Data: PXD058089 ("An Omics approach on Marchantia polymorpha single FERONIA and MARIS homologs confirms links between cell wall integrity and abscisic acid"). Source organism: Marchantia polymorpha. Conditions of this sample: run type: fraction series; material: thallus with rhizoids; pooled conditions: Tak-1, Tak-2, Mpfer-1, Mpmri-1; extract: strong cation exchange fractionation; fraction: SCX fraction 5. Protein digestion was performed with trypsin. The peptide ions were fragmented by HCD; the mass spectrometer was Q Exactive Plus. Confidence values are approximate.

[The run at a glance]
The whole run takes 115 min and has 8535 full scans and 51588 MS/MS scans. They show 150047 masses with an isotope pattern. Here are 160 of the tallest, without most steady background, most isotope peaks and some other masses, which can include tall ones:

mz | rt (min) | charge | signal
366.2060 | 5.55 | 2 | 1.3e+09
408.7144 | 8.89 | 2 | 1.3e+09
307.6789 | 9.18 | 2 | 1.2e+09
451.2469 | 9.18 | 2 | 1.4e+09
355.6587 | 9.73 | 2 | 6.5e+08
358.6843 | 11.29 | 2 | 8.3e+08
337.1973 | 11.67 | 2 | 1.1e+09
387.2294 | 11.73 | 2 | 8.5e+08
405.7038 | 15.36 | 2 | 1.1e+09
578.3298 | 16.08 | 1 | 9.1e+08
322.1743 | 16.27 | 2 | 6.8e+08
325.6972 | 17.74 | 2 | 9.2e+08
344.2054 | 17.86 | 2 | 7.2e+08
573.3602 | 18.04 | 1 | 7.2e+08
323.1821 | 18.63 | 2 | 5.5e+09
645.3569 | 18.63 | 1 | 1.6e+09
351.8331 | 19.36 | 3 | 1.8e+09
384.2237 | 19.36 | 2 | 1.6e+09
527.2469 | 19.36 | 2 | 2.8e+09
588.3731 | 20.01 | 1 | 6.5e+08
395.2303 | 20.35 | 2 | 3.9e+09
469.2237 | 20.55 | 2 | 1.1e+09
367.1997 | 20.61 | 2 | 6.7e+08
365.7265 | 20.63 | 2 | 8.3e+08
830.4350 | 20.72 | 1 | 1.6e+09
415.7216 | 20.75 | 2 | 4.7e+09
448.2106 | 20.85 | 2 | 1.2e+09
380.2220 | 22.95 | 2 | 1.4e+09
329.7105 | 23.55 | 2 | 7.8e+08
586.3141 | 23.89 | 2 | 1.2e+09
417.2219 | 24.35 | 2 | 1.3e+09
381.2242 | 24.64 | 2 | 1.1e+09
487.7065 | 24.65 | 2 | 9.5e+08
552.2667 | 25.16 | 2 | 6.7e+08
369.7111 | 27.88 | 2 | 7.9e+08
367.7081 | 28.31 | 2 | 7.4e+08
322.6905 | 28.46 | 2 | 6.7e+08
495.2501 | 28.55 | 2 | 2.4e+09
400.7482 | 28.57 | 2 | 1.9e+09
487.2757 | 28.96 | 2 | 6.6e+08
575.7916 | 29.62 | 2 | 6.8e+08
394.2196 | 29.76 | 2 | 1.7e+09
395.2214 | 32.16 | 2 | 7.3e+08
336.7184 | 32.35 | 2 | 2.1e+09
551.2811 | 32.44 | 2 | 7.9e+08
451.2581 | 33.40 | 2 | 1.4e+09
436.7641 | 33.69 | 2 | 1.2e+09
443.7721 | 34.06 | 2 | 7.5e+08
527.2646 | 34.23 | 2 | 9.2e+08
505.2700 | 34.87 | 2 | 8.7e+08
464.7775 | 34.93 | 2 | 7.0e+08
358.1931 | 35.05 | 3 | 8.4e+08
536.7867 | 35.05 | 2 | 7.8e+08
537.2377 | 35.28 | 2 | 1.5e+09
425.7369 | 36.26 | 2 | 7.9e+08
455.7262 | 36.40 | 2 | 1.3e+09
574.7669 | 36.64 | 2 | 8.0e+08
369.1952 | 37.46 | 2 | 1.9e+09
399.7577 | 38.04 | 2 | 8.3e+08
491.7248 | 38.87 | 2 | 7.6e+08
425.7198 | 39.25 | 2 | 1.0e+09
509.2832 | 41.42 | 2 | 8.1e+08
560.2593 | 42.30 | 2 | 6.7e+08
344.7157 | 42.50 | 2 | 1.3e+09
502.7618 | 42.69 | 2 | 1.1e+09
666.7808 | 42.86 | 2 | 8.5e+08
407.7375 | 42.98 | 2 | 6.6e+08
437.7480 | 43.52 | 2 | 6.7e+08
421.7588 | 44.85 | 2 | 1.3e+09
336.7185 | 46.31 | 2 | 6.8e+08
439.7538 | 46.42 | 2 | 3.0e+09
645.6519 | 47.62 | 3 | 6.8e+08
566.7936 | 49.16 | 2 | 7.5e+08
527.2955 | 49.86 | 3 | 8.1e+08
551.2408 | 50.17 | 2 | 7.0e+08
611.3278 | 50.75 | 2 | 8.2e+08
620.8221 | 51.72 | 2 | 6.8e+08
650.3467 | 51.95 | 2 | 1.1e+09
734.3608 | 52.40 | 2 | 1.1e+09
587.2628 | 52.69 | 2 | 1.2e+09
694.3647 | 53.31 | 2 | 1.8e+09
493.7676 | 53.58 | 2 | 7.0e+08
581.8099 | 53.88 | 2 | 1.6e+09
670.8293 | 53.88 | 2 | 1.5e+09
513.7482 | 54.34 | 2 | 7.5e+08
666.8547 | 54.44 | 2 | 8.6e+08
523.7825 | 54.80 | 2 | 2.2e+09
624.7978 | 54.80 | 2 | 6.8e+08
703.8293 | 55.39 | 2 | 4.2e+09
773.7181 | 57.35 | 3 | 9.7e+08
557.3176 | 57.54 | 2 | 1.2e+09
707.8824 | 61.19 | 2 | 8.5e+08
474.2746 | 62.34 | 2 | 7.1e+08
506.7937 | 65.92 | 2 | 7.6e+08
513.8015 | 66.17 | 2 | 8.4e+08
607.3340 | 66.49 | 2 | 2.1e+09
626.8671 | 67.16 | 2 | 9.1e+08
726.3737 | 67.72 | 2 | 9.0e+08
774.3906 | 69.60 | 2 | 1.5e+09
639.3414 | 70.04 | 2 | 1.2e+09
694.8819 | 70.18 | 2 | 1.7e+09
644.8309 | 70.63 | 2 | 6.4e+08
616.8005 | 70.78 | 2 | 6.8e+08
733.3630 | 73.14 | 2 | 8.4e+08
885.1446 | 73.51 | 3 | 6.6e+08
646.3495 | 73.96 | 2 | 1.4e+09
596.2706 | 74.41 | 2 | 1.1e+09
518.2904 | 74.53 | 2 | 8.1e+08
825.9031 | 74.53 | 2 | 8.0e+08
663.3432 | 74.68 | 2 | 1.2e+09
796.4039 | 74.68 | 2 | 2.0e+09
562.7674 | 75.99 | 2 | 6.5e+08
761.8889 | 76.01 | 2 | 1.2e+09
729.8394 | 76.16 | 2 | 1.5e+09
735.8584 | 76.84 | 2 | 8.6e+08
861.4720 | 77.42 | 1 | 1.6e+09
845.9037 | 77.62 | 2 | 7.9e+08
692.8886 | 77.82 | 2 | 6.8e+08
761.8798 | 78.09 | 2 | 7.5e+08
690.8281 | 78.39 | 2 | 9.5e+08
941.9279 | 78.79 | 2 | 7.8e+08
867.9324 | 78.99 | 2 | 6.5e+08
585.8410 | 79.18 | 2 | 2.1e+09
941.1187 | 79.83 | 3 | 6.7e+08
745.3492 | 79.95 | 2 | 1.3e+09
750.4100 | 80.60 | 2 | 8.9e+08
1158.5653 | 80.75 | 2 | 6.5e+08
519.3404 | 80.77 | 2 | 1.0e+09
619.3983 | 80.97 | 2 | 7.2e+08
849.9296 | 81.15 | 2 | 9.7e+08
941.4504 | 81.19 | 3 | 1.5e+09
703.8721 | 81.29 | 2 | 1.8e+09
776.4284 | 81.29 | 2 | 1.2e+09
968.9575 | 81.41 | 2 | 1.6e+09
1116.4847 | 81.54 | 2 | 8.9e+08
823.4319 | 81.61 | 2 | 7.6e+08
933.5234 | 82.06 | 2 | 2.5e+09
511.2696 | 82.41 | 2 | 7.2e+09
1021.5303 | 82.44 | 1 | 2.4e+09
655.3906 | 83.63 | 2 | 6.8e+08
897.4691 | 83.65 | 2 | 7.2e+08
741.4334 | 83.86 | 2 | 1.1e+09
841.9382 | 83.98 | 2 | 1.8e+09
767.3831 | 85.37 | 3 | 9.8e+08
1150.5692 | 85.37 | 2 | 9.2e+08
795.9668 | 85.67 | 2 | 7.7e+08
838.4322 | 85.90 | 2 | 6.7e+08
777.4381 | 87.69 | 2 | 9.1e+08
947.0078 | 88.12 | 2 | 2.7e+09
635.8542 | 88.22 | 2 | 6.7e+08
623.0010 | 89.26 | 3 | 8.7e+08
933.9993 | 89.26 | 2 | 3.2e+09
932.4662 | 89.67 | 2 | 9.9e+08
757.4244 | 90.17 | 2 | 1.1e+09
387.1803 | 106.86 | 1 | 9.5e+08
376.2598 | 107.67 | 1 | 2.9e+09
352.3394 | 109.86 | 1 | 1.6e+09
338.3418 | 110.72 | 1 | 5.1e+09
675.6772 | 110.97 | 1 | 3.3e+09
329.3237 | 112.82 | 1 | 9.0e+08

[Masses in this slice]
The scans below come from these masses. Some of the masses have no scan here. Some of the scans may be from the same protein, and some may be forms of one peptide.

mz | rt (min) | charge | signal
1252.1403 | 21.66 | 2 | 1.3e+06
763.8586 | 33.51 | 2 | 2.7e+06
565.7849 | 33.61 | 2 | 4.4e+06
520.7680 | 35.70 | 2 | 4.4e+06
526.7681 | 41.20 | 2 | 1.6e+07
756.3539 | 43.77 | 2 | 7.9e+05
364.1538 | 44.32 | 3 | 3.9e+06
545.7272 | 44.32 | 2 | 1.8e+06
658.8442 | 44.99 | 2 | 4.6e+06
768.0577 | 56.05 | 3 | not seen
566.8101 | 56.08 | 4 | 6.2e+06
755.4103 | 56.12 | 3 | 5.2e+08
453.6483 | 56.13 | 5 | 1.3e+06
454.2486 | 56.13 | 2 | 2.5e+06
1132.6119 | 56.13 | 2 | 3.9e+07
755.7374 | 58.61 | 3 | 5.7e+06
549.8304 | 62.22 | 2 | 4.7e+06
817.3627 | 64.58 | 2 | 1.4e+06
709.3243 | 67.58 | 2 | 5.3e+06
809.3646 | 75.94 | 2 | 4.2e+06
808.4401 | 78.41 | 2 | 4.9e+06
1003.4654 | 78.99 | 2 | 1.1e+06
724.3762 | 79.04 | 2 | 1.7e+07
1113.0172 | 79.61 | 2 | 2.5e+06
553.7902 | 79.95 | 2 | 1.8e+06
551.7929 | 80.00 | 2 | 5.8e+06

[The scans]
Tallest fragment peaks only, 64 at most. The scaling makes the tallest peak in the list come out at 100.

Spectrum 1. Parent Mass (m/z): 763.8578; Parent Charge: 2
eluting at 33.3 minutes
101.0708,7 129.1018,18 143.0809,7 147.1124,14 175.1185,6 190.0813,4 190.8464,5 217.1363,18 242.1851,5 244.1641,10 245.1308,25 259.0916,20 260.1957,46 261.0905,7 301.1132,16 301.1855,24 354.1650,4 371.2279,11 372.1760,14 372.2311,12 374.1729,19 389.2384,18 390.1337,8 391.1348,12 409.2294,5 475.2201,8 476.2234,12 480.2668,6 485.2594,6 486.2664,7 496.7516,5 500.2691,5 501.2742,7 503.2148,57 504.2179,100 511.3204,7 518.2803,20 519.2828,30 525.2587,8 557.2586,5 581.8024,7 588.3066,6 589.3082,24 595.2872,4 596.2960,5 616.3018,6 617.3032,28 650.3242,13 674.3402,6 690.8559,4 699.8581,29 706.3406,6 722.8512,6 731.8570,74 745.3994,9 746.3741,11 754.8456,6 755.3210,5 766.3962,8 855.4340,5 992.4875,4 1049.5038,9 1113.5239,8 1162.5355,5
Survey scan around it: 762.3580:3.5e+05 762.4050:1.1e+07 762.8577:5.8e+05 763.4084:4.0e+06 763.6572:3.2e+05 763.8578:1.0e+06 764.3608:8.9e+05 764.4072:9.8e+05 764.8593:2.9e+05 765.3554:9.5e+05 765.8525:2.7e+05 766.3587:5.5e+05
Peptide: DGQIGHM(+15.99)M(+15.99)NPIGPK, 90%
From: ABM domain-containing protein (AXG93_4003s1210, A0A176W995)
What each peak is: precursor-CH4SO++ = 731.8570 | y3+ = 301.1855 | y1-H2O+ = 129.1018 | b3+ = 301.1132 | y1+ = 147.1124 | y2+ = 244.1641 | y10+ = 1113.5239 | y10-CH4SO++ = 525.2587 | y5+ = 511.3204 | imm. Q = 101.0708 | y13-CH4SO++ = 674.3402 | precursor-H2O++ = 754.8456 | y13++ = 706.3406 | y8-CH4SO+ = 855.4340 | y10++ = 557.2586 | y9-CH4SO+ = 992.4875

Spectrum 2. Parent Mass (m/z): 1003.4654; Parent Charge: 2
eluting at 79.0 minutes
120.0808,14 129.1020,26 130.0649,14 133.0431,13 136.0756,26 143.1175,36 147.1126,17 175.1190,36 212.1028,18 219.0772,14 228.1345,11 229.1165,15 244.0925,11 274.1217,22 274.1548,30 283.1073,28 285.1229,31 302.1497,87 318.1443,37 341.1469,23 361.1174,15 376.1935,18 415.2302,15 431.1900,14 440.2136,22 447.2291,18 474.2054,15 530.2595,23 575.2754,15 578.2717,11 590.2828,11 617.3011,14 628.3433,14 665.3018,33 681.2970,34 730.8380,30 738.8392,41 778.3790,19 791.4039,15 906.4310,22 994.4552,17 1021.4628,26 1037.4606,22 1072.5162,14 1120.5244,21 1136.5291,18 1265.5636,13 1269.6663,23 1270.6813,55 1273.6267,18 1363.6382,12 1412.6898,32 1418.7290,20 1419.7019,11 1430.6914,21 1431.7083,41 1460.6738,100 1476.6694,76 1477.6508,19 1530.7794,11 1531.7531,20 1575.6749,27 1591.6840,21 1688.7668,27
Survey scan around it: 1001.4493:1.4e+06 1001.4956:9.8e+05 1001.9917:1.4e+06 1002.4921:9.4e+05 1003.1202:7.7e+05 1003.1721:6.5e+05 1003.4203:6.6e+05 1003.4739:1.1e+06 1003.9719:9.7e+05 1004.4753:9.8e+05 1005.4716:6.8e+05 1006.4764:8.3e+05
Peptide: VW(+15.99)LDP(+15.99)NEVNEISMANSR, 65%; VW(+15.99)LDPNEVNEISM(+15.99)ANSR, 10%; other, 25%
From: Ribosomal protein L19 (AXG93_1062s1260, A0A176W4P0), if the peptide is right
What each peak is, taking the likeliest candidate: b2+ = 302.1497 | y13+ = 1476.6694 | y13++ = 738.8392 | y1+ = 175.1190 | y6+ = 665.3018 | a2+ = 274.1548 | y9+ = 1021.4628 | b4+ = 530.2595 | y14+ = 1591.6840 | y10+ = 1120.5244 | y7+ = 778.3790 | y4+ = 447.2291 | y3+ = 376.1935 | precursor-H2O++ = 994.4552 | b3+ = 415.2302 | int(W(+15.99)LD) = 431.1900 | y12+ = 1363.6382 | y5+ = 578.2717

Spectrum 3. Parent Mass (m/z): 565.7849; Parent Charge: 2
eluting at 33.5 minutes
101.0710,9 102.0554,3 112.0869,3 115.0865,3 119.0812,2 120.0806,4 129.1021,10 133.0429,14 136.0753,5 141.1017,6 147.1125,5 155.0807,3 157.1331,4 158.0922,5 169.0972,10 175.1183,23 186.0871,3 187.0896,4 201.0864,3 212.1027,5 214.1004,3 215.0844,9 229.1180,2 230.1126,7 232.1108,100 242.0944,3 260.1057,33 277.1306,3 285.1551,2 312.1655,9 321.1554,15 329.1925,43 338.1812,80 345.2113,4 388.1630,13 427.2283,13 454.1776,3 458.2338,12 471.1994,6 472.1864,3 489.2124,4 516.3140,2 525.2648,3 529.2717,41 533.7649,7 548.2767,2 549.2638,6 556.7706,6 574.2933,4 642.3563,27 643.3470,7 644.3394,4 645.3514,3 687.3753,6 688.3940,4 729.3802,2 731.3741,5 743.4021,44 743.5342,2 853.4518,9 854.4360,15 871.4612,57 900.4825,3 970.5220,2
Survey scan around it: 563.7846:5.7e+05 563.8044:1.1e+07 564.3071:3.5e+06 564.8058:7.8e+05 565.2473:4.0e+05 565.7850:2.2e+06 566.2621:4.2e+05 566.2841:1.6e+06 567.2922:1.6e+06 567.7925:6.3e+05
Peptide: C(+57.02)VQTLAEPGR, 99%
From: Probable cytosolic iron-sulfur protein assembly protein CIAO1 homolog (Mp_1g19480, A0AAF6ARW9)
What each peak is: a2+ = 232.1108 | y8+ = 871.4612 | y7+ = 743.4021 | y3+ = 329.1925 | y5+ = 529.2717 | b2+ = 260.1057 | y6+ = 642.3563 | y1+ = 175.1183 | y8-NH3+ = 854.4360 | a1+ = 133.0429 | y8-H2O++ = 427.2283 | b3+ = 388.1630 | y4+ = 458.2338 | y3-NH3+ = 312.1655 | imm. Q = 101.0710 | y8-H2O+ = 853.4518 | int(QT) = 230.1126 | b4-H2O+ = 471.1994 | int(QT-H2O) = 212.1027 | y1-NH3+ = 158.0922 | b4+ = 489.2124 | b4-NH3+ = 472.1864 | imm. E = 102.0554 | imm. R-NH3 = 112.0869 | b2-H2O+ = 242.0944 | int(PG) = 155.0807 | int(AE) = 201.0864 | y9+ = 970.5220

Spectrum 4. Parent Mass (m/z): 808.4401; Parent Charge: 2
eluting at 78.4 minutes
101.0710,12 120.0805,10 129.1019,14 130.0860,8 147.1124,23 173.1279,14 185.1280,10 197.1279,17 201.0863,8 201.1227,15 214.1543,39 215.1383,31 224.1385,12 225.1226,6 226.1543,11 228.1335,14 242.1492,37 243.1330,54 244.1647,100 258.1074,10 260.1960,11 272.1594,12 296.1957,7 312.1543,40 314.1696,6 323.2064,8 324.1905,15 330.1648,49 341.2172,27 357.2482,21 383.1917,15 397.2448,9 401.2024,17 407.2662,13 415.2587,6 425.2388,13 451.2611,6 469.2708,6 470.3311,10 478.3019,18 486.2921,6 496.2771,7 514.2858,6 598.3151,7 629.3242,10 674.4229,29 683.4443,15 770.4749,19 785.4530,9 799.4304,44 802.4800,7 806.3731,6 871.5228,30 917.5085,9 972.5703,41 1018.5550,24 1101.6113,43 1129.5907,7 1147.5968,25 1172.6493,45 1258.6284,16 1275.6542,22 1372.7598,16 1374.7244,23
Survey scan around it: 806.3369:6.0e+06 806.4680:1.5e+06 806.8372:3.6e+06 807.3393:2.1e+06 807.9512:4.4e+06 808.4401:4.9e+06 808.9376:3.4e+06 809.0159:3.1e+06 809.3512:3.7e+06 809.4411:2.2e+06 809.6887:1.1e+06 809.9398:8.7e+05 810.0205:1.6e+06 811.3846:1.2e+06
Peptide: QLVQETDQPVAFLK, 99%
From: Uncharacterized protein (AXG93_1593s1410, A0A176WPF7)
What each peak is: precursor-H2O++ = 799.4304 | a2+ = 214.1543 | b2+ = 242.1492 | y6+ = 674.4229 | b3+ = 341.2172 | y10+ = 1147.5968 | y9+ = 1018.5550 | y1+ = 147.1124 | y12+ = 1374.7244 | y11+ = 1275.6542 | y4+ = 478.3019 | y11-NH3+ = 1258.6284 | b3-NH3+ = 324.1905 | y1-H2O+ = 129.1019 | y3+ = 407.2662 | a1+ = 101.0710 | b2-H2O+ = 224.1385 | y2+ = 260.1960 | y11-H2O++ = 629.3242 | imm. F = 120.0805 | y8+ = 917.5085 | y7-NH3+ = 785.4530 | b3-H2O+ = 323.2064 | y1-NH3+ = 130.0860 | y7+ = 802.4800 | y10-H2O+ = 1129.5907 | b5+ = 598.3151 | b2-NH3+ = 225.1226 | b4+ = 469.2708 | b4-H2O+ = 451.2611
Probable co-eluting peptide: LESLAETTSGGVLLPK/2 at m/z 807.95, with b2+ = 243.1330 | y2+ = 244.1647 | b3+ = 330.1648 | y3+ = 357.2482 | y4+ = 470.3311 | b5+ = 514.2858 | y7+ = 683.4443 | y8+ = 770.4749 | y9+ = 871.5228 | y10+ = 972.5703 | y11+ = 1101.6113 | y12+ = 1172.6493 | y14+ = 1372.7598

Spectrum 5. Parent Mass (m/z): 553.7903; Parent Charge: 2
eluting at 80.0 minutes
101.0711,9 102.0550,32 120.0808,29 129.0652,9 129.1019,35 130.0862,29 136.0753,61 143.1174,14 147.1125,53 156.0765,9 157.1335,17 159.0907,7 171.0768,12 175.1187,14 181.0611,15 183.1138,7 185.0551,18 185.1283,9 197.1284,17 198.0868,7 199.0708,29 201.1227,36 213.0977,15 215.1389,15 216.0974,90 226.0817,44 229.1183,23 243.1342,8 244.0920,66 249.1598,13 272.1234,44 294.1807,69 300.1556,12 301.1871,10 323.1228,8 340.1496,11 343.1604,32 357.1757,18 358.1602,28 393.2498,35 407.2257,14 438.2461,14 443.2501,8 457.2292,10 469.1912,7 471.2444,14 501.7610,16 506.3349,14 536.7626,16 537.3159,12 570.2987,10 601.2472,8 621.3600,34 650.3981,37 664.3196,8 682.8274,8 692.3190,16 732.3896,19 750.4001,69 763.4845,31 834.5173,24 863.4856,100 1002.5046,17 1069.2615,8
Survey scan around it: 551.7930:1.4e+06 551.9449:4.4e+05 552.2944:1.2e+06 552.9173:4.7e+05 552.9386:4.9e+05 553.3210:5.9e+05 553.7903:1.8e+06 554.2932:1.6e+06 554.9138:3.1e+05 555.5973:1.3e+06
Peptide: NELEDIVFK, 99%
From: Uncharacterized protein (AXG93_1593s1410, A0A176WPF7)
What each peak is: y7+ = 863.4856 | a2+ = 216.0974 | y2+ = 294.1807 | y6+ = 750.4001 | b2+ = 244.0920 | y1+ = 147.1125 | b2-H2O+ = 226.0817 | int(DI-CO) = 201.1227 | y3+ = 393.2498 | y1-H2O+ = 129.1019 | y5+ = 621.3600 | imm. E = 102.0550 | imm. F = 120.0808 | y1-NH3+ = 130.0862 | int(LED) = 358.1602 | int(DI) = 229.1183 | y6-H2O+ = 732.3896 | b3+ = 357.1757 | int(EL-CO) = 215.1389 | int(LEDI) = 471.2444 | y4+ = 506.3349 | b3-NH3+ = 340.1496 | int(EDIV) = 457.2292 | b5+ = 601.2472 | int(EL) = 243.1342 | b4-NH3+ = 469.1912

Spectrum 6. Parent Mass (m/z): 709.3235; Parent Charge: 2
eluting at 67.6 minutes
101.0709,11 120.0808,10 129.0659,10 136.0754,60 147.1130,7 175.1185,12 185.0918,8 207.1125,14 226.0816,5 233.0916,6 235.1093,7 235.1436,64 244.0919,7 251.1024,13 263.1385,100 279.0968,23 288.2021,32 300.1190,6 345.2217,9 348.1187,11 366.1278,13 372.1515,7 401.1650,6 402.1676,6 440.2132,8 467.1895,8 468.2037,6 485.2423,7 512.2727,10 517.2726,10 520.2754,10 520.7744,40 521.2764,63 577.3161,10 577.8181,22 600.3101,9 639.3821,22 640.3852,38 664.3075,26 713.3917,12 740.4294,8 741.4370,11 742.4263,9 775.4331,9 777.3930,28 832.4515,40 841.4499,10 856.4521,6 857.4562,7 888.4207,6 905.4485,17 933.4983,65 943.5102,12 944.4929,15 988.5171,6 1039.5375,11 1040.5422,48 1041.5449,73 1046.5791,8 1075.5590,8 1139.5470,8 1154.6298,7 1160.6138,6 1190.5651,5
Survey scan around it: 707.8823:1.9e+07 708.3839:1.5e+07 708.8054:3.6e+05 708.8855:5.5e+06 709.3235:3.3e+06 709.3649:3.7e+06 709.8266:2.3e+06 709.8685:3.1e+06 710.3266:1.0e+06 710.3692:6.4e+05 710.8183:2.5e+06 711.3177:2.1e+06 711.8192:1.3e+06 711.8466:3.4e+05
Peptide: YDSFQIM(+15.99)NDIR, 99%
From: ABM domain-containing protein (AXG93_4003s1210, A0A176W995)
What each peak is: imm. Y = 136.0754 | y2+ = 288.2021 | y6+ = 777.3930 | y5+ = 664.3075 | b2+ = 279.0968 | y7+ = 905.4485 | a2+ = 251.1024 | b3+ = 366.1278 | y6-CH4SO+ = 713.3917 | y1+ = 175.1185 | imm. Q = 101.0709 | b3-H2O+ = 348.1187 | y7-CH4SO+ = 841.4499 | imm. F = 120.0808 | y4+ = 517.2726 | y5-CH4SO+ = 600.3101 | y9+ = 1139.5470 | y7-NH3+ = 888.4207 | y8-CH4SO+ = 988.5171

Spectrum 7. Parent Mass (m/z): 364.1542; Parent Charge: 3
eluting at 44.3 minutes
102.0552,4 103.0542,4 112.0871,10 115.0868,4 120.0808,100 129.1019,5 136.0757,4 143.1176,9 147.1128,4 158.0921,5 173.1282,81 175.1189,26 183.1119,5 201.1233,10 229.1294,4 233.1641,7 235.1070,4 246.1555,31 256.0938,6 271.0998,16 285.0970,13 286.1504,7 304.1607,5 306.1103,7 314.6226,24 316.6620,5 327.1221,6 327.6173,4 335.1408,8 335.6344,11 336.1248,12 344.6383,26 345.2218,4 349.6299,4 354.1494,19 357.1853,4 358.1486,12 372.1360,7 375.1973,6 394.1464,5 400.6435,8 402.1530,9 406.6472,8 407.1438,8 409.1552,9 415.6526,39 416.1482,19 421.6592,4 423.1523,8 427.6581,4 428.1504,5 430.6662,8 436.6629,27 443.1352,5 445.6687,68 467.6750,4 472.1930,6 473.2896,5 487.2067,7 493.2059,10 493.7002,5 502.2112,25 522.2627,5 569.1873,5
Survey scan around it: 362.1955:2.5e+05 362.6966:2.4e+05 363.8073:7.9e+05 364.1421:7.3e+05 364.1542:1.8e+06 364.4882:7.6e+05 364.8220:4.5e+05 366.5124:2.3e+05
Peptide: SLSDQFEAR plus a calcium ion in place of two protons (+37.947 Da), site not determined, 90%
From: Ribosomal protein L19 (AXG93_1062s1260, A0A176W4P0)
What each peak is: imm. F = 120.0808 | a2+ = 173.1282 | y7++ = 445.6687 | y2+ = 246.1555 | y7-H2O++ = 436.6629 | y1+ = 175.1189 | y8++ = 502.2112 | precursor-H2O+++ = 358.1486 | imm. R-NH3 = 112.0871 | y8-H2O++ = 493.2059 | b2+ = 201.1233 | y6++ = 402.1530 | y8+++ = 335.1408 | y3+ = 375.1973 | b2-H2O+ = 183.1119 | y8-NH3++ = 493.7002 | b5+ = 569.1873 | y1-NH3+ = 158.0921 | y4+ = 522.2627 | y5-H2O++ = 316.6620 | y2-NH3+ = 229.1294 | imm. E = 102.0552 | y3-H2O+ = 357.1853

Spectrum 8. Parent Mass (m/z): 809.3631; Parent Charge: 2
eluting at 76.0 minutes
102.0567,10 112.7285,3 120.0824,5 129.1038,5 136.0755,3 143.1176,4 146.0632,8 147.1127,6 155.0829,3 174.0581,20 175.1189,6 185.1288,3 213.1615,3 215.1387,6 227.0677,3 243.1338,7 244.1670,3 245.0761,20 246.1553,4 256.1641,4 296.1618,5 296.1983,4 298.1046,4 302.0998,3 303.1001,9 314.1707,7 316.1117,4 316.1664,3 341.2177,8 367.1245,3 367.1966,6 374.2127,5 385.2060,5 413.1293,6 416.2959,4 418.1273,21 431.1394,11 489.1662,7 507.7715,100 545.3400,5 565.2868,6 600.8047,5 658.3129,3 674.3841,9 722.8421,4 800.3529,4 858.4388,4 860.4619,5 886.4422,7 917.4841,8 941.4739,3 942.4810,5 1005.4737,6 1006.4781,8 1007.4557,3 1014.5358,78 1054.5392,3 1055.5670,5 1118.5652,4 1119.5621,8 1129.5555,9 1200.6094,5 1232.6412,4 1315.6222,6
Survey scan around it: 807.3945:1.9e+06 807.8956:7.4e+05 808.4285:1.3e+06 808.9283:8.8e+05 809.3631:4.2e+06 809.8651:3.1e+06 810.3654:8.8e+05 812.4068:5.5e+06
Peptide: (+42.01)-MEDADPGWEELRK, 99%
From: Golgi SNAP receptor complex member 1 (AXG93_763s1450, A0A176WR76)
What each peak is: y8++ = 507.7715 | y8+ = 1014.5358 | b3+ = 418.1273 | b1+ = 174.0581 | int(ED) = 245.0761 | int(EDAD) = 431.1394 | y9+ = 1129.5555 | b2+ = 303.1001 | y5+ = 674.3841 | a1+ = 146.0632 | y7+ = 917.4841 | b4+ = 489.1662 | int(EL) = 243.1338 | int(EL-CO) = 215.1387 | y1+ = 147.1127 | y11+ = 1315.6222 | y9++ = 565.2868 | y1-H2O+ = 129.1038 | y4+ = 545.3400 | y10++ = 600.8047 | y6+ = 860.4619 | y10+ = 1200.6094 | int(EDA-H2O) = 298.1046 | y3+ = 416.2959 | int(EDA) = 316.1117 | y12++ = 722.8421 | precursor-H2O++ = 800.3529 | y11++ = 658.3129 | int(ED-H2O) = 227.0677 | int(PG) = 155.0829 | int(DAD) = 302.0998

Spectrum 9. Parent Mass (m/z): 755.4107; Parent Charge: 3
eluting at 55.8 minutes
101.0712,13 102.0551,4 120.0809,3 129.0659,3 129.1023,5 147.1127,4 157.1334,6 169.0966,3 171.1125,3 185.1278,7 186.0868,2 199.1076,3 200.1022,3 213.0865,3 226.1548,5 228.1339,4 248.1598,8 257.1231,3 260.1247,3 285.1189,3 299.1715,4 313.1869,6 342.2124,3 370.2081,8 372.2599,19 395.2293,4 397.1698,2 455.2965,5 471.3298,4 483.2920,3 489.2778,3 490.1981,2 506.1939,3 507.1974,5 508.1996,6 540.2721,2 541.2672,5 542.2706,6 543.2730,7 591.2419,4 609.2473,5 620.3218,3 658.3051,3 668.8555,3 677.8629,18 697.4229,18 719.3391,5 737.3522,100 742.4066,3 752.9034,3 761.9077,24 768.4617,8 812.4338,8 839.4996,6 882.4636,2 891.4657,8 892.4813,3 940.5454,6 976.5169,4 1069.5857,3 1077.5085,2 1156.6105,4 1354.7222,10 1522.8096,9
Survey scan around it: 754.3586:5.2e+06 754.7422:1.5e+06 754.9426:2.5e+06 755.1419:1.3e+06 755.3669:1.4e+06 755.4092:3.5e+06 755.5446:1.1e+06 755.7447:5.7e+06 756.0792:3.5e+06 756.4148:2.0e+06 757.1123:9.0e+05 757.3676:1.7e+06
Peptide: LAQGISATPAPTSETAAPEVPKK, 99%
From: Ribosomal protein L19 (AXG93_1062s1260, A0A176W4P0)
What each peak is: y15++ = 761.9077 | y3+ = 372.2599 | y13++ = 677.8629 | y6+ = 697.4229 | imm. Q = 101.0712 | y13+ = 1354.7222 | y15+ = 1522.8096 | y16++ = 812.4338 | b4+ = 370.2081 | y7+ = 768.4617 | y18++ = 891.4657 | b2+ = 185.1278 | y8+ = 839.4996 | a2+ = 157.1334 | y9+ = 940.5454 | b3+ = 313.1869 | int(PK) = 226.1548 | a5+ = 455.2965 | y1-H2O+ = 129.1023 | y11+ = 1156.6105 | y1+ = 147.1127 | imm. E = 102.0551 | y20++ = 976.5169 | y4+ = 471.3298 | int(QGI) = 299.1715 | b5+ = 483.2920 | int(GI) = 171.1125 | b10-H2O+ = 892.4813 | int(AQG) = 257.1231 | int(TP) = 199.1076 | int(PA) = 169.0966 | y13-H2O++ = 668.8555 | a4+ = 342.2124 | int(SAT) = 260.1247 | int(AQ) = 200.1022 | y15-H2O++ = 752.9034 | y10+ = 1069.5857 | b8+ = 742.4066 | int(QG) = 186.0868 | y18-H2O++ = 882.4636

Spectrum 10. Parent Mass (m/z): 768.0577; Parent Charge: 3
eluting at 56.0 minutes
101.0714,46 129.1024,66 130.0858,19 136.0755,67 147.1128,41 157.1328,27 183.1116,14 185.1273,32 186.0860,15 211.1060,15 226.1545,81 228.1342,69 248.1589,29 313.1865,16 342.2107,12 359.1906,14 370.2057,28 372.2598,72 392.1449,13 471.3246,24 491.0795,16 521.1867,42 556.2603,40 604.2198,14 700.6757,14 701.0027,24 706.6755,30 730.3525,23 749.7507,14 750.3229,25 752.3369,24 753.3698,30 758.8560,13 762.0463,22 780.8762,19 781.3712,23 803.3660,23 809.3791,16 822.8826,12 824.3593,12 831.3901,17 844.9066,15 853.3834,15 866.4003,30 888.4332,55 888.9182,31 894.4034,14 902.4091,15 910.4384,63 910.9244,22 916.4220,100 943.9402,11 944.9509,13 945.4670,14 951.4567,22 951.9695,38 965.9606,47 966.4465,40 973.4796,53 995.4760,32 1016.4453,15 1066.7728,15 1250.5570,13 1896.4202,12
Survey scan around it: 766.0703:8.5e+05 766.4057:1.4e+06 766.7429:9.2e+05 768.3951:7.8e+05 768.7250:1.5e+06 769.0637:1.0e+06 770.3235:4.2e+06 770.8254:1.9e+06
Peptide: LAQGISATPAPTSETAAPEVPKK with a calcium ion in place of two protons (+37.947 Da); the site is not settled, 40%; other, 60%
From: Ribosomal protein L19 (AXG93_1062s1260, A0A176W4P0), if the peptide is right
What each peak is: y3+ = 372.2598 | y1-H2O+ = 129.1024 | y18++ = 910.4384 | imm. Q = 101.0714 | y1+ = 147.1128 | b2+ = 185.1273 | y20++ = 995.4760 | y21+++ = 706.6755 | b4+ = 370.2057 | a2+ = 157.1328 | y4+ = 471.3246 | y15++ isotope = 781.3712 | precursor-H2O+++ = 762.0463 | y1-NH3+ = 130.0858 | y15++ = 780.8762 | y16++ = 831.3901 | b3+ = 313.1865 | y16-NH3++ = 822.8826 | a4+ = 342.2107

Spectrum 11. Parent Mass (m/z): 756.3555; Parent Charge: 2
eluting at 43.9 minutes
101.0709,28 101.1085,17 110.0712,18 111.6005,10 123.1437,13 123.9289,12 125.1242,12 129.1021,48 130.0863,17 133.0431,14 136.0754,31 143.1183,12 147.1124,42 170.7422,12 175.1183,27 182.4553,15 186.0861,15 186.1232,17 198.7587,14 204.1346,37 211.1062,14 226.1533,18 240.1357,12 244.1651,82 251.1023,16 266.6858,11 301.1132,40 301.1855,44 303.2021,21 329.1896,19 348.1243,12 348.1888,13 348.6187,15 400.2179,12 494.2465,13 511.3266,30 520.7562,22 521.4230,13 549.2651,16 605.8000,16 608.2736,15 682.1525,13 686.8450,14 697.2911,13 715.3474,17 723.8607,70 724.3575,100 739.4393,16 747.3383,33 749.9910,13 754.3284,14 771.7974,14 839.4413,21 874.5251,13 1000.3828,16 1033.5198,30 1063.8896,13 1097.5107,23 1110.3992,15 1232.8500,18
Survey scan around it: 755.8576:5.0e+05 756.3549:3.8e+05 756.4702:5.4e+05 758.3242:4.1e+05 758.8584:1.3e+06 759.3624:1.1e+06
Peptide: DGQIGHM(+15.99)MNPIGPK isolated at M+1, 60%; DGQIGHMM(+15.99)NPIGPK isolated at M+1, 30%
From: ABM domain-containing protein (AXG93_4003s1210, A0A176W995)
What each peak is, taking the likeliest candidate: precursor-CH4SO++ isotope = 724.3575 | y2+ = 244.1651 | precursor-CH4SO++ = 723.8607 | y1-H2O+ = 129.1021 | y3+ = 301.1855 | y1+ = 147.1124 | b3+ = 301.1132 | precursor-NH3++ = 747.3383 | y10-CH4SO+ = 1033.5198 | y5+ = 511.3266 | imm. Q = 101.0709 | y10+ = 1097.5107 | y9++ = 520.7562 | y8-CH4SO+ = 839.4413 | y2-H2O+ = 226.1533 | imm. H = 110.0712 | imm. K = 101.1085 | y1-NH3+ = 130.0863 | y11++ = 605.8000 | y10++ = 549.2651 | b9+ = 1000.3828 | b6+ = 608.2736

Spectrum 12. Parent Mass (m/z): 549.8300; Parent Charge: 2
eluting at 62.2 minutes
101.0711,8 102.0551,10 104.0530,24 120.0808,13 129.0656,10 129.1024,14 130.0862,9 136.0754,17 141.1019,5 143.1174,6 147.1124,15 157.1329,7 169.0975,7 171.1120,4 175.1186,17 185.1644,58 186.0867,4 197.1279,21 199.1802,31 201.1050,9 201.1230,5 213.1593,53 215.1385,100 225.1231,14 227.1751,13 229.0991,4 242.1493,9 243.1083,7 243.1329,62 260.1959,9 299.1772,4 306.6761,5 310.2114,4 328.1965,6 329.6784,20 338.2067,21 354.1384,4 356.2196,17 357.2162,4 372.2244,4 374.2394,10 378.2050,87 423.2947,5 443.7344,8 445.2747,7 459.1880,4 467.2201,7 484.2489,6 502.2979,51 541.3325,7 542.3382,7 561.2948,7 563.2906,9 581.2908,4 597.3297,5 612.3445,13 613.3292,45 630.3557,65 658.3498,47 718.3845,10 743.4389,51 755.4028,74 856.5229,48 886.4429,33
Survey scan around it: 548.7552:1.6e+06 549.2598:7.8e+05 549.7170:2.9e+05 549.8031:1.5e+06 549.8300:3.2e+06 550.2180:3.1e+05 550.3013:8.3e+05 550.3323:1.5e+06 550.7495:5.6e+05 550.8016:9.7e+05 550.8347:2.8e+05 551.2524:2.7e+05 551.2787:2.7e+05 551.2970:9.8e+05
Peptide: EILIQGANLK, 99%
From: Phenylalanine ammonia-lyase (AXG93_3833s1080, A0A176VK18)
What each peak is: a2+ = 215.1385 | y6+ = 630.3557 | b2+ = 243.1329 | y7+ = 743.4389 | y5+ = 502.2979 | y8+ = 856.5229 | y6-NH3+ = 613.3292 | int(IL-CO) = 199.1802 | b3-H2O+ = 338.2067 | b3+ = 356.2196 | y1+ = 147.1124 | b2-H2O+ = 225.1231 | y1-H2O+ = 129.1024 | int(IL) = 227.1751 | a1+ = 102.0551 | y3+ = 374.2394 | int(GA) = 129.0656 | y2+ = 260.1959 | y1-NH3+ = 130.0862 | int(IQ) = 242.1493 | imm. Q = 101.0711 | int(GAN) = 243.1083 | y4+ = 445.2747 | y7++ = 372.2244 | y3-NH3+ = 357.2162 | int(QG) = 186.0867
Probable co-eluting peptide: VIMPPSALDR/2 at m/z 549.80, with y1+ = 175.1186 | b2+ = 213.1593 | y5+ = 561.2948 | y6+ = 658.3498 | y7+ = 755.4028 | y8+ = 886.4429

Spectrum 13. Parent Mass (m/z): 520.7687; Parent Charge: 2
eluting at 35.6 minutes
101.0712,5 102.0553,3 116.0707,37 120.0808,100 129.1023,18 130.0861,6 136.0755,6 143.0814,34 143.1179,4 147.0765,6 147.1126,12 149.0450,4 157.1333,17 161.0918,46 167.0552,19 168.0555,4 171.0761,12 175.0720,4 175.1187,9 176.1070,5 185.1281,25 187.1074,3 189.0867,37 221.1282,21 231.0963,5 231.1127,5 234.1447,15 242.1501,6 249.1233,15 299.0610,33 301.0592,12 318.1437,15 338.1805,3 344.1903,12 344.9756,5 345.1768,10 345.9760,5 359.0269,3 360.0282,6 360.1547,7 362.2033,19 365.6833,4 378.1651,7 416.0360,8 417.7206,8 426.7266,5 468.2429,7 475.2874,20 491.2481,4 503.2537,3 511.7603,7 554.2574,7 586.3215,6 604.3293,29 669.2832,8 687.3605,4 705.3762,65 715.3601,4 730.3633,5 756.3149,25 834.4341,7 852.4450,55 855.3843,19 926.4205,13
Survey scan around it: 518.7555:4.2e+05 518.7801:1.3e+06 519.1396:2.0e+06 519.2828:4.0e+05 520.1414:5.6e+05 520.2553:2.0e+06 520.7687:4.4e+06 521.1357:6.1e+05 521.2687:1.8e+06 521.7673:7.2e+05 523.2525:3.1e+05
Peptide: STFTEIQSK, 99%
From: Golgi SNAP receptor complex member 1 (AXG93_763s1450, A0A176WR76)
What each peak is: imm. F = 120.0808 | y6+ = 705.3762 | y7+ = 852.4450 | a2+ = 161.0918 | b2+ = 189.0867 | y5+ = 604.3293 | int(TF-CO) = 221.1282 | y4+ = 475.2874 | y3+ = 362.2033 | y1-H2O+ = 129.1023 | y2+ = 234.1447 | int(TF) = 249.1233 | b3-H2O+ = 318.1437 | y1+ = 147.1126 | y3-H2O+ = 344.1903 | b2-H2O+ = 171.0761 | y3-NH3+ = 345.1768 | y7-H2O++ = 417.7206 | int(FTE) = 378.1651 | y7-H2O+ = 834.4341 | precursor-H2O++ = 511.7603 | y8-H2O++ = 468.2429 | int(FTE-H2O) = 360.1547 | int(IQ) = 242.1501 | y1-NH3+ = 130.0861 | y5-H2O+ = 586.3215 | imm. Q = 101.0712 | int(TF-H2O) = 231.1127 | y7++ = 426.7266 | int(TE) = 231.0963 | int(FTEI) = 491.2481 | y6-H2O+ = 687.3605 | imm. E = 102.0553
Probable co-eluting peptide: IAVSDSEYR/2 at m/z 520.26, with y1+ = 175.1187 | b2+ = 185.1281 | y2+ = 338.1805 | y4+ = 554.2574 | y5+ = 669.2832 | y6+ = 756.3149 | y7+ = 855.3843 | y8+ = 926.4205

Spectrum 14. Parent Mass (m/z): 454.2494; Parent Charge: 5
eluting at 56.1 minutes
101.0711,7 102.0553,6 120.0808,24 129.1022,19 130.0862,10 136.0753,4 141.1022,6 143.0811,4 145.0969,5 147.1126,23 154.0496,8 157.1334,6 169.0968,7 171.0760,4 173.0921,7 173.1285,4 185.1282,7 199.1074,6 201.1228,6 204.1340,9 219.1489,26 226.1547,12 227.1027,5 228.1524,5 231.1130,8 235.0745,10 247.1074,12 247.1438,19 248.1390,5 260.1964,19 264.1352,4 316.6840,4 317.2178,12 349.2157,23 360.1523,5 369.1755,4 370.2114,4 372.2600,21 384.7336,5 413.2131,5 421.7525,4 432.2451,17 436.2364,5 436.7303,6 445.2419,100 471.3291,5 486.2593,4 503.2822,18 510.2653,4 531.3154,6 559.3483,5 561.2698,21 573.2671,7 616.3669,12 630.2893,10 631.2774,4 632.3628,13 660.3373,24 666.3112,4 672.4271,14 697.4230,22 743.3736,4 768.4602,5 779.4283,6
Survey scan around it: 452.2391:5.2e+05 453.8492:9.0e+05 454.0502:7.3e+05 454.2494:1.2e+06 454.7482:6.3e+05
Peptide: LAQGISATPAPTSETAAPEVPKK isolated at M+3, 90%
From: Ribosomal protein L19 (AXG93_1062s1260, A0A176W4P0)
What each peak is: y6++ = 349.2157 | y1+ = 147.1126 | y6+ = 697.4230 | y3+ = 372.2600 | y1-H2O+ = 129.1022 | y1-NH3+ = 130.0862 | imm. Q = 101.0711 | b2+ = 185.1282 | a2+ = 157.1334 | imm. E = 102.0553 | y4+ = 471.3291 | y7++ = 384.7336 | y7+ = 768.4602 | b4+ = 370.2114

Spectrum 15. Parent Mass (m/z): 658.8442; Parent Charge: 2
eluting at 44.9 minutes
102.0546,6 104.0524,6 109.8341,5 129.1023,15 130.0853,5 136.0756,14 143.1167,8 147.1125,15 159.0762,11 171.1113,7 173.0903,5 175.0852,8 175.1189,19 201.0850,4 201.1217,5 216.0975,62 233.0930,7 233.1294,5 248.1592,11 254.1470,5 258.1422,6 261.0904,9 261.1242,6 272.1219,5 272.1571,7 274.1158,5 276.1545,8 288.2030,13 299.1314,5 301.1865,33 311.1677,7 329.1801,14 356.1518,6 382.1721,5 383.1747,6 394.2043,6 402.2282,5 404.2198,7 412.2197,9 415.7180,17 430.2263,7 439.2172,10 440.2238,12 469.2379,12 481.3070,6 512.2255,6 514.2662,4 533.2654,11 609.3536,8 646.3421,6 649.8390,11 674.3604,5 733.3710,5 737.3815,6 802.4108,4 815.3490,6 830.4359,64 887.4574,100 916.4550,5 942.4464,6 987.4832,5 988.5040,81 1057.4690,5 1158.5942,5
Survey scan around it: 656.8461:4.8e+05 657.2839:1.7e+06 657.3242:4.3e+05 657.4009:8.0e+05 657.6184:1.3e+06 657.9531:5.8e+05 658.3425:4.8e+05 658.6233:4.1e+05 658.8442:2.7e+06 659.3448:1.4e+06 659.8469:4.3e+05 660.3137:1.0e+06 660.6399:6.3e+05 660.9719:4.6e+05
Peptide: TGGLTGPSIETQR, 99%
From: Uncharacterized protein (AXG93_1593s1410, A0A176WPF7)
What each peak is: y8+ = 887.4574 | y9+ = 988.5040 | y7+ = 830.4359 | b3+ = 216.0975 | a4+ = 301.1865 | y1+ = 175.1189 | y7++ = 415.7180 | b4+ = 329.1801 | b6-H2O+ = 469.2379 | y4+ = 533.2654 | b2+ = 159.0762 | precursor-H2O++ = 649.8390 | b5-H2O+ = 412.2197 | int(GL-CO) = 143.1167 | b5+ = 430.2263 | int(GL) = 171.1113 | int(GLT) = 272.1571 | y3+ = 404.2198 | b4-H2O+ = 311.1677 | y5+ = 646.3421 | imm. E = 102.0546 | y6+ = 733.3710 | int(SI) = 201.1217 | int(GLT-H2O) = 254.1470 | y11+ = 1158.5942

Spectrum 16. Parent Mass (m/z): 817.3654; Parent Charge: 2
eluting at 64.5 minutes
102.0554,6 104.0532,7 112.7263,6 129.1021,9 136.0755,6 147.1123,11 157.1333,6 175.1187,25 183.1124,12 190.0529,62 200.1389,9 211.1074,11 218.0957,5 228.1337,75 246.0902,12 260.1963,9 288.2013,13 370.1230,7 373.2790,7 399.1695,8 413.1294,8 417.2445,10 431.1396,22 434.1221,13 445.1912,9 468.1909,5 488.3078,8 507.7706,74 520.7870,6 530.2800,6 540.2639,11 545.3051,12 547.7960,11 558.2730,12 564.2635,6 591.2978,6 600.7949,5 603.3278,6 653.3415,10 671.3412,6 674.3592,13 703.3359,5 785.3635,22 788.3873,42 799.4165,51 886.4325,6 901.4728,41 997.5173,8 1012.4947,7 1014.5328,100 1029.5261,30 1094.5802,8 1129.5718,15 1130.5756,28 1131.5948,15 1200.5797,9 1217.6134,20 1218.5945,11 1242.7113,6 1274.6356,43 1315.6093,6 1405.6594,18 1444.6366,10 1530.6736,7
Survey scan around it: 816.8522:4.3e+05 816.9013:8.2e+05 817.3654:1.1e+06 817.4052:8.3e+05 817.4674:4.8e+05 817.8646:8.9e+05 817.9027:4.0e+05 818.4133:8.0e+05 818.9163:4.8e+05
Relative to scan 8, the neutral mass is about 16.00 Da heavier. The peaks in common include scan 8's y1+, y8+, y8++, y9+, y10++ and y11+. Moved by the same mass: scan 8's b3+ to 434.1221.
Peptide: (+42.01)-M(+15.99)EDADPGWEELRK, 98%
From: Golgi SNAP receptor complex member 1 (AXG93_763s1450, A0A176WR76)
What each peak is: y8+ = 1014.5328 | y8++ = 507.7706 | b1+ = 190.0529 | precursor-CH4SO++ = 785.3635 | int(EDAD) = 431.1396 | y9+ = 1129.5718 | b3+ = 434.1221 | y1+ = 147.1123 | y1-H2O+ = 129.1021 | y8-NH3+ = 997.5173 | b3-CH4SO+ = 370.1230 | imm. M = 104.0532 | imm. E = 102.0554 | y11+ = 1315.6093 | y10++ = 600.7949

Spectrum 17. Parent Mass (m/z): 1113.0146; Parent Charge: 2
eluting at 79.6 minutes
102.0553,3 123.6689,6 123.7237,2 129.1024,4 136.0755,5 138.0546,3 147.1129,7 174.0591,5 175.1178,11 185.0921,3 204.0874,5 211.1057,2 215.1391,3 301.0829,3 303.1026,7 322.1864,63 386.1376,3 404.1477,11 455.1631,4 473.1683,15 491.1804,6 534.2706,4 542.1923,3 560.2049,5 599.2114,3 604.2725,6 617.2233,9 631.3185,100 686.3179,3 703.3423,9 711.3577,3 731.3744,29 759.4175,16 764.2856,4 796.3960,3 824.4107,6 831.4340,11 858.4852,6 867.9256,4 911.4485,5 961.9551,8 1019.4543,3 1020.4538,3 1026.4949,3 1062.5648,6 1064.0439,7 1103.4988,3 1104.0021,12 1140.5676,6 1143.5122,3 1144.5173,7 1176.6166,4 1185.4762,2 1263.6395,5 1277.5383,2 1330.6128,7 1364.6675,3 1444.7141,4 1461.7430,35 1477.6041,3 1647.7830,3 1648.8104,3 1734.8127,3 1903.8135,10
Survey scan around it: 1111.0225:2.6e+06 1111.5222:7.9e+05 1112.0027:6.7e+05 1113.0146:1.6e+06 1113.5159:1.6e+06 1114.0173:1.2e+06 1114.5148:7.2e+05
Peptide: (+42.01)-METSSGEPTSNGFVKPPDFR, 99%
From: Probable cytosolic iron-sulfur protein assembly protein CIAO1 homolog (Mp_1g19480, A0AAF6ARW9)
What each peak is: y5+ = 631.3185 | y2+ = 322.1864 | y13+ = 1461.7430 | y13++ = 731.3744 | y6+ = 759.4175 | b4-H2O+ = 473.1683 | precursor-H2O++ = 1104.0021 | y1+ = 175.1178 | b3+ = 404.1477 | b18+ = 1903.8135 | b6-H2O+ = 617.2233 | y18++ = 961.9551 | b2+ = 303.1026 | b4+ = 491.1804 | y9+ = 1062.5648 | y7+ = 858.4852 | y15++ = 824.4107 | int(PTSNGF) = 604.2725 | y17++ = 911.4485 | b5-H2O+ = 560.2049 | y11+ = 1263.6395 | b1+ = 174.0591 | y16++ = 867.9256 | y4+ = 534.2706 | y10+ = 1176.6166 | y13-NH3+ = 1444.7141 | b7+ = 764.2856 | b3-H2O+ = 386.1376 | y15+ = 1647.7830 | y19++ = 1026.4949 | imm. E = 102.0553 | y16+ = 1734.8127

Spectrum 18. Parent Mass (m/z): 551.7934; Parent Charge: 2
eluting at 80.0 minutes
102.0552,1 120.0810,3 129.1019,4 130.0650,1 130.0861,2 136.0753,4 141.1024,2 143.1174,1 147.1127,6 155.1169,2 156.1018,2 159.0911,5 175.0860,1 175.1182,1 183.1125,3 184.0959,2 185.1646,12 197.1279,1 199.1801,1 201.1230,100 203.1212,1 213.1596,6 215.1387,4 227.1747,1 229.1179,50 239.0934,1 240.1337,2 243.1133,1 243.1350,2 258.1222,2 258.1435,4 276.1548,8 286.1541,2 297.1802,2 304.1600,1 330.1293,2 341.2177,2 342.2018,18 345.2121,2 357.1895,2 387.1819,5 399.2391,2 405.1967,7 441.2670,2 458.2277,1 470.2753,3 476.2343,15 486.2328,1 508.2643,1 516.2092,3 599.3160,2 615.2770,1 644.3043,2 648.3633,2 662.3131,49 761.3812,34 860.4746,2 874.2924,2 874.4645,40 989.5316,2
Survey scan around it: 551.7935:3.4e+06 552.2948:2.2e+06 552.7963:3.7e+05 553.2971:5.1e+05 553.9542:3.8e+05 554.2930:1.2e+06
Peptide: DILVWAEEK, 99%
From: ABM domain-containing protein (AXG93_4003s1210, A0A176W995)
What each peak is: a2+ = 201.1230 | b2+ = 229.1179 | y5+ = 662.3131 | y7+ = 874.4645 | y6+ = 761.3812 | b3+ = 342.2018 | y4+ = 476.2343 | int(LV-CO) = 185.1646 | y2+ = 276.1548 | y3+ = 405.1967 | y1+ = 147.1127 | int(LV) = 213.1596 | imm. W = 159.0911 | y1-H2O+ = 129.1019 | y2-H2O+ = 258.1435 | int(WAEE) = 516.2092 | int(LVWA) = 470.2753 | int(VW) = 286.1541 | int(WA) = 258.1222 | int(LVW) = 399.2391 | int(VWA) = 357.1895 | y1-NH3+ = 130.0861 | y5-H2O+ = 644.3043 | int(AEE) = 330.1293 | b4+ = 441.2670 | int(IL-CO) = 199.1801 | int(VWAE) = 486.2328 | imm. E = 102.0552 | int(IL) = 227.1747 | y4-H2O+ = 458.2277

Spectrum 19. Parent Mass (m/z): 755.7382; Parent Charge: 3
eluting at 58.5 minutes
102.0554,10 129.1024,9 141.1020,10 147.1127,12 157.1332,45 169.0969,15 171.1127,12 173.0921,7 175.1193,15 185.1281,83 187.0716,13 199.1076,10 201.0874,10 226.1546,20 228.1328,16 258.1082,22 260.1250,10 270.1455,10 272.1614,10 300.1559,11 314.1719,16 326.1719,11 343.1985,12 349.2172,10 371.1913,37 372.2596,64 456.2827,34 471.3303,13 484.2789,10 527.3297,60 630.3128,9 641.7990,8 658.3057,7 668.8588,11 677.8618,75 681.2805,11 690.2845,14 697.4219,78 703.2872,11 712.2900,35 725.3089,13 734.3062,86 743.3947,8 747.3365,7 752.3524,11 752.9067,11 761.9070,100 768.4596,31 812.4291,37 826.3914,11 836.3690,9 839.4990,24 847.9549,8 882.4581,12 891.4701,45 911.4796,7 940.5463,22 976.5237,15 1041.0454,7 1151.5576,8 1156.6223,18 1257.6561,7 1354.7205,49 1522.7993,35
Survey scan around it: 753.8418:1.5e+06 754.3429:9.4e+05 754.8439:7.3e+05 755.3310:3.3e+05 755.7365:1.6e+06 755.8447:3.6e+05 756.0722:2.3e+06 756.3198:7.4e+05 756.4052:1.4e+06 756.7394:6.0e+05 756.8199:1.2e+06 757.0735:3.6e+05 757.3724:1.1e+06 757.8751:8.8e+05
Relative to scan 9, the neutral mass is about 0.98 Da heavier. The peaks in common include that scan's y11+, y13+, y13++, y15+, y15++, y16++, y18++ and y20++. Moved by the same mass: scan 9's b3+ to 314.1719, b4+ to 371.1913, b5+ to 484.2789, b8+ to 743.3947.
Peptide: LAQ(+0.98)GISATPAPTSETAAPEVPKK, 99%
From: Ribosomal protein L19 (AXG93_1062s1260, A0A176W4P0)
What each peak is: y15++ = 761.9070 | b2+ = 185.1281 | y6+ = 697.4219 | y13++ = 677.8618 | y3+ = 372.2596 | y13+ = 1354.7205 | y18++ = 891.4701 | a2+ = 157.1332 | b4+ = 371.1913 | y16++ = 812.4291 | y15+ = 1522.7993 | a5+ = 456.2827 | y7+ = 768.4596 | y8+ = 839.4990 | y9+ = 940.5463 | int(AQ(+0.98)G) = 258.1082 | int(PK) = 226.1546 | y11+ = 1156.6223 | b3+ = 314.1719 | int(PA) = 169.0969 | y20++ = 976.5237 | y4+ = 471.3303 | int(Q(+0.98)G) = 187.0716 | a4+ = 343.1985 | y1+ = 147.1127 | int(GI) = 171.1127 | y18-H2O++ = 882.4581 | y15-H2O++ = 752.9067 | int(Q(+0.98)GI) = 300.1559 | int(PEV) = 326.1719 | y13-H2O++ = 668.8588 | y6++ = 349.2172 | int(AQ(+0.98)) = 201.0874 | int(TP) = 199.1076 | b5+ = 484.2789 | int(SAT) = 260.1250 | imm. E = 102.0554 | int(ISA) = 272.1614 | int(ATP) = 270.1455 | int(PA-CO) = 141.1020 | y1-H2O+ = 129.1024 | y17++ = 847.9549 | b8+ = 743.3947 | b10+ = 911.4796 | y21++ = 1041.0454 | y12+ = 1257.6561 | int(AT) = 173.0921

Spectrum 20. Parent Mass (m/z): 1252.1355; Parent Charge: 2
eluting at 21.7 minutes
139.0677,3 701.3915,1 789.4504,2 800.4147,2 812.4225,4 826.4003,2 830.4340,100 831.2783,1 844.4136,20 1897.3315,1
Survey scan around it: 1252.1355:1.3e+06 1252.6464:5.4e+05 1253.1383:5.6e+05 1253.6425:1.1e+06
Peptide: unknown

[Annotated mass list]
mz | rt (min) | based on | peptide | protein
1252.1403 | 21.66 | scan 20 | not assigned | -
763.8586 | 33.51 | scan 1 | DGQIGHM(+15.99)M(+15.99)NPIGPK | ABM domain-containing protein (A0A176W995)
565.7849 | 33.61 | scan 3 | C(+57.02)VQTLAEPGR | Probable cytosolic iron-sulfur protein assembly protein CIAO1 homolog (A0AAF6ARW9)
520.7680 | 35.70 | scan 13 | STFTEIQSK | Golgi SNAP receptor complex member 1 (A0A176WR76)
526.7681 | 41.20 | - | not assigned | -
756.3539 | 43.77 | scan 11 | DGQIGHM(+15.99)MNPIGPK isolated at M+1 (site uncertain) | ABM domain-containing protein (A0A176W995)
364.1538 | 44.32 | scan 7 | SLSDQFEAR, carrying a calcium ion in place of two protons (+37.947 Da) at an undetermined site | Ribosomal protein L19 (A0A176W4P0)
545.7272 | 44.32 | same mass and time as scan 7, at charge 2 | SLSDQFEAR with a calcium ion in place of two protons (+37.947 Da); the site is not settled | Ribosomal protein L19 (A0A176W4P0)
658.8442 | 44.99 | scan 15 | TGGLTGPSIETQR | Uncharacterized protein (A0A176WPF7)
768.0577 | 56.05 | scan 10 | LAQGISATPAPTSETAAPEVPKK and a calcium ion in place of two protons (+37.947 Da), position not fixed by the fragments (only a guess) | Ribosomal protein L19 (A0A176W4P0), if the peptide is right
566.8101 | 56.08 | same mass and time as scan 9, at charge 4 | LAQGISATPAPTSETAAPEVPKK | Ribosomal protein L19 (A0A176W4P0)
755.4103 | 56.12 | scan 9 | LAQGISATPAPTSETAAPEVPKK | Ribosomal protein L19 (A0A176W4P0)
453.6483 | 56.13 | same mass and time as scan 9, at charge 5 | LAQGISATPAPTSETAAPEVPKK | Ribosomal protein L19 (A0A176W4P0)
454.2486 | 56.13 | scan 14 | LAQGISATPAPTSETAAPEVPKK isolated at M+3 | Ribosomal protein L19 (A0A176W4P0)
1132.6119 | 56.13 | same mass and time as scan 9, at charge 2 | LAQGISATPAPTSETAAPEVPKK | Ribosomal protein L19 (A0A176W4P0)
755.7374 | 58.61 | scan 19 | LAQ(+0.98)GISATPAPTSETAAPEVPKK | Ribosomal protein L19 (A0A176W4P0)
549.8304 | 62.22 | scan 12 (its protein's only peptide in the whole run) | EILIQGANLK | Phenylalanine ammonia-lyase (A0A176VK18) (rests on one peptide)
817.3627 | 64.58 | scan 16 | (+42.01)-M(+15.99)EDADPGWEELRK | Golgi SNAP receptor complex member 1 (A0A176WR76)
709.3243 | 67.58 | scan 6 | YDSFQIM(+15.99)NDIR | ABM domain-containing protein (A0A176W995)
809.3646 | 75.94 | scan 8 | (+42.01)-MEDADPGWEELRK | Golgi SNAP receptor complex member 1 (A0A176WR76)
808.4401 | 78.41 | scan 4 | QLVQETDQPVAFLK | Uncharacterized protein (A0A176WPF7)
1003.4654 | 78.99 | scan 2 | VW(+15.99)LDP(+15.99)NEVNEISMANSR (uncertain) | Ribosomal protein L19 (A0A176W4P0), if the peptide is right
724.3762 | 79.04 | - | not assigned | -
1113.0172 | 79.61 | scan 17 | (+42.01)-METSSGEPTSNGFVKPPDFR | Probable cytosolic iron-sulfur protein assembly protein CIAO1 homolog (A0AAF6ARW9)
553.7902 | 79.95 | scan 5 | NELEDIVFK | Uncharacterized protein (A0A176WPF7)
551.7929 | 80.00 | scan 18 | DILVWAEEK | ABM domain-containing protein (A0A176W995)

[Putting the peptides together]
- Scans 1, 6, 11 and 18: 3 peptides of ABM domain-containing protein (AXG93_4003s1210, A0A176W995). These scans cover residues 118-126, 155-165 and 194-207 of its 276 residues.
- Scans 3 and 17: 2 peptides of Probable cytosolic iron-sulfur protein assembly protein CIAO1 homolog (Mp_1g19480, A0AAF6ARW9). These scans cover residues 1-20 and 231-240 of its 390 residues.
- Scans 4, 5 and 15: 3 peptides of Uncharacterized protein (AXG93_1593s1410, A0A176WPF7). These scans cover residues 9-21, 192-200 and 212-225 of its 269 residues.
- Scans 7, 9, 14 and 19: 2 peptides of Ribosomal protein L19 (AXG93_1062s1260, A0A176W4P0). These scans cover residues 154-162 and 181-203 of its 206 residues. Scans 2 and 10 may belong here too.
- Scans 8, 13 and 16: 2 peptides of Golgi SNAP receptor complex member 1 (AXG93_763s1450, A0A176WR76). These scans cover residues 1-13 and 193-201 of its 310 residues.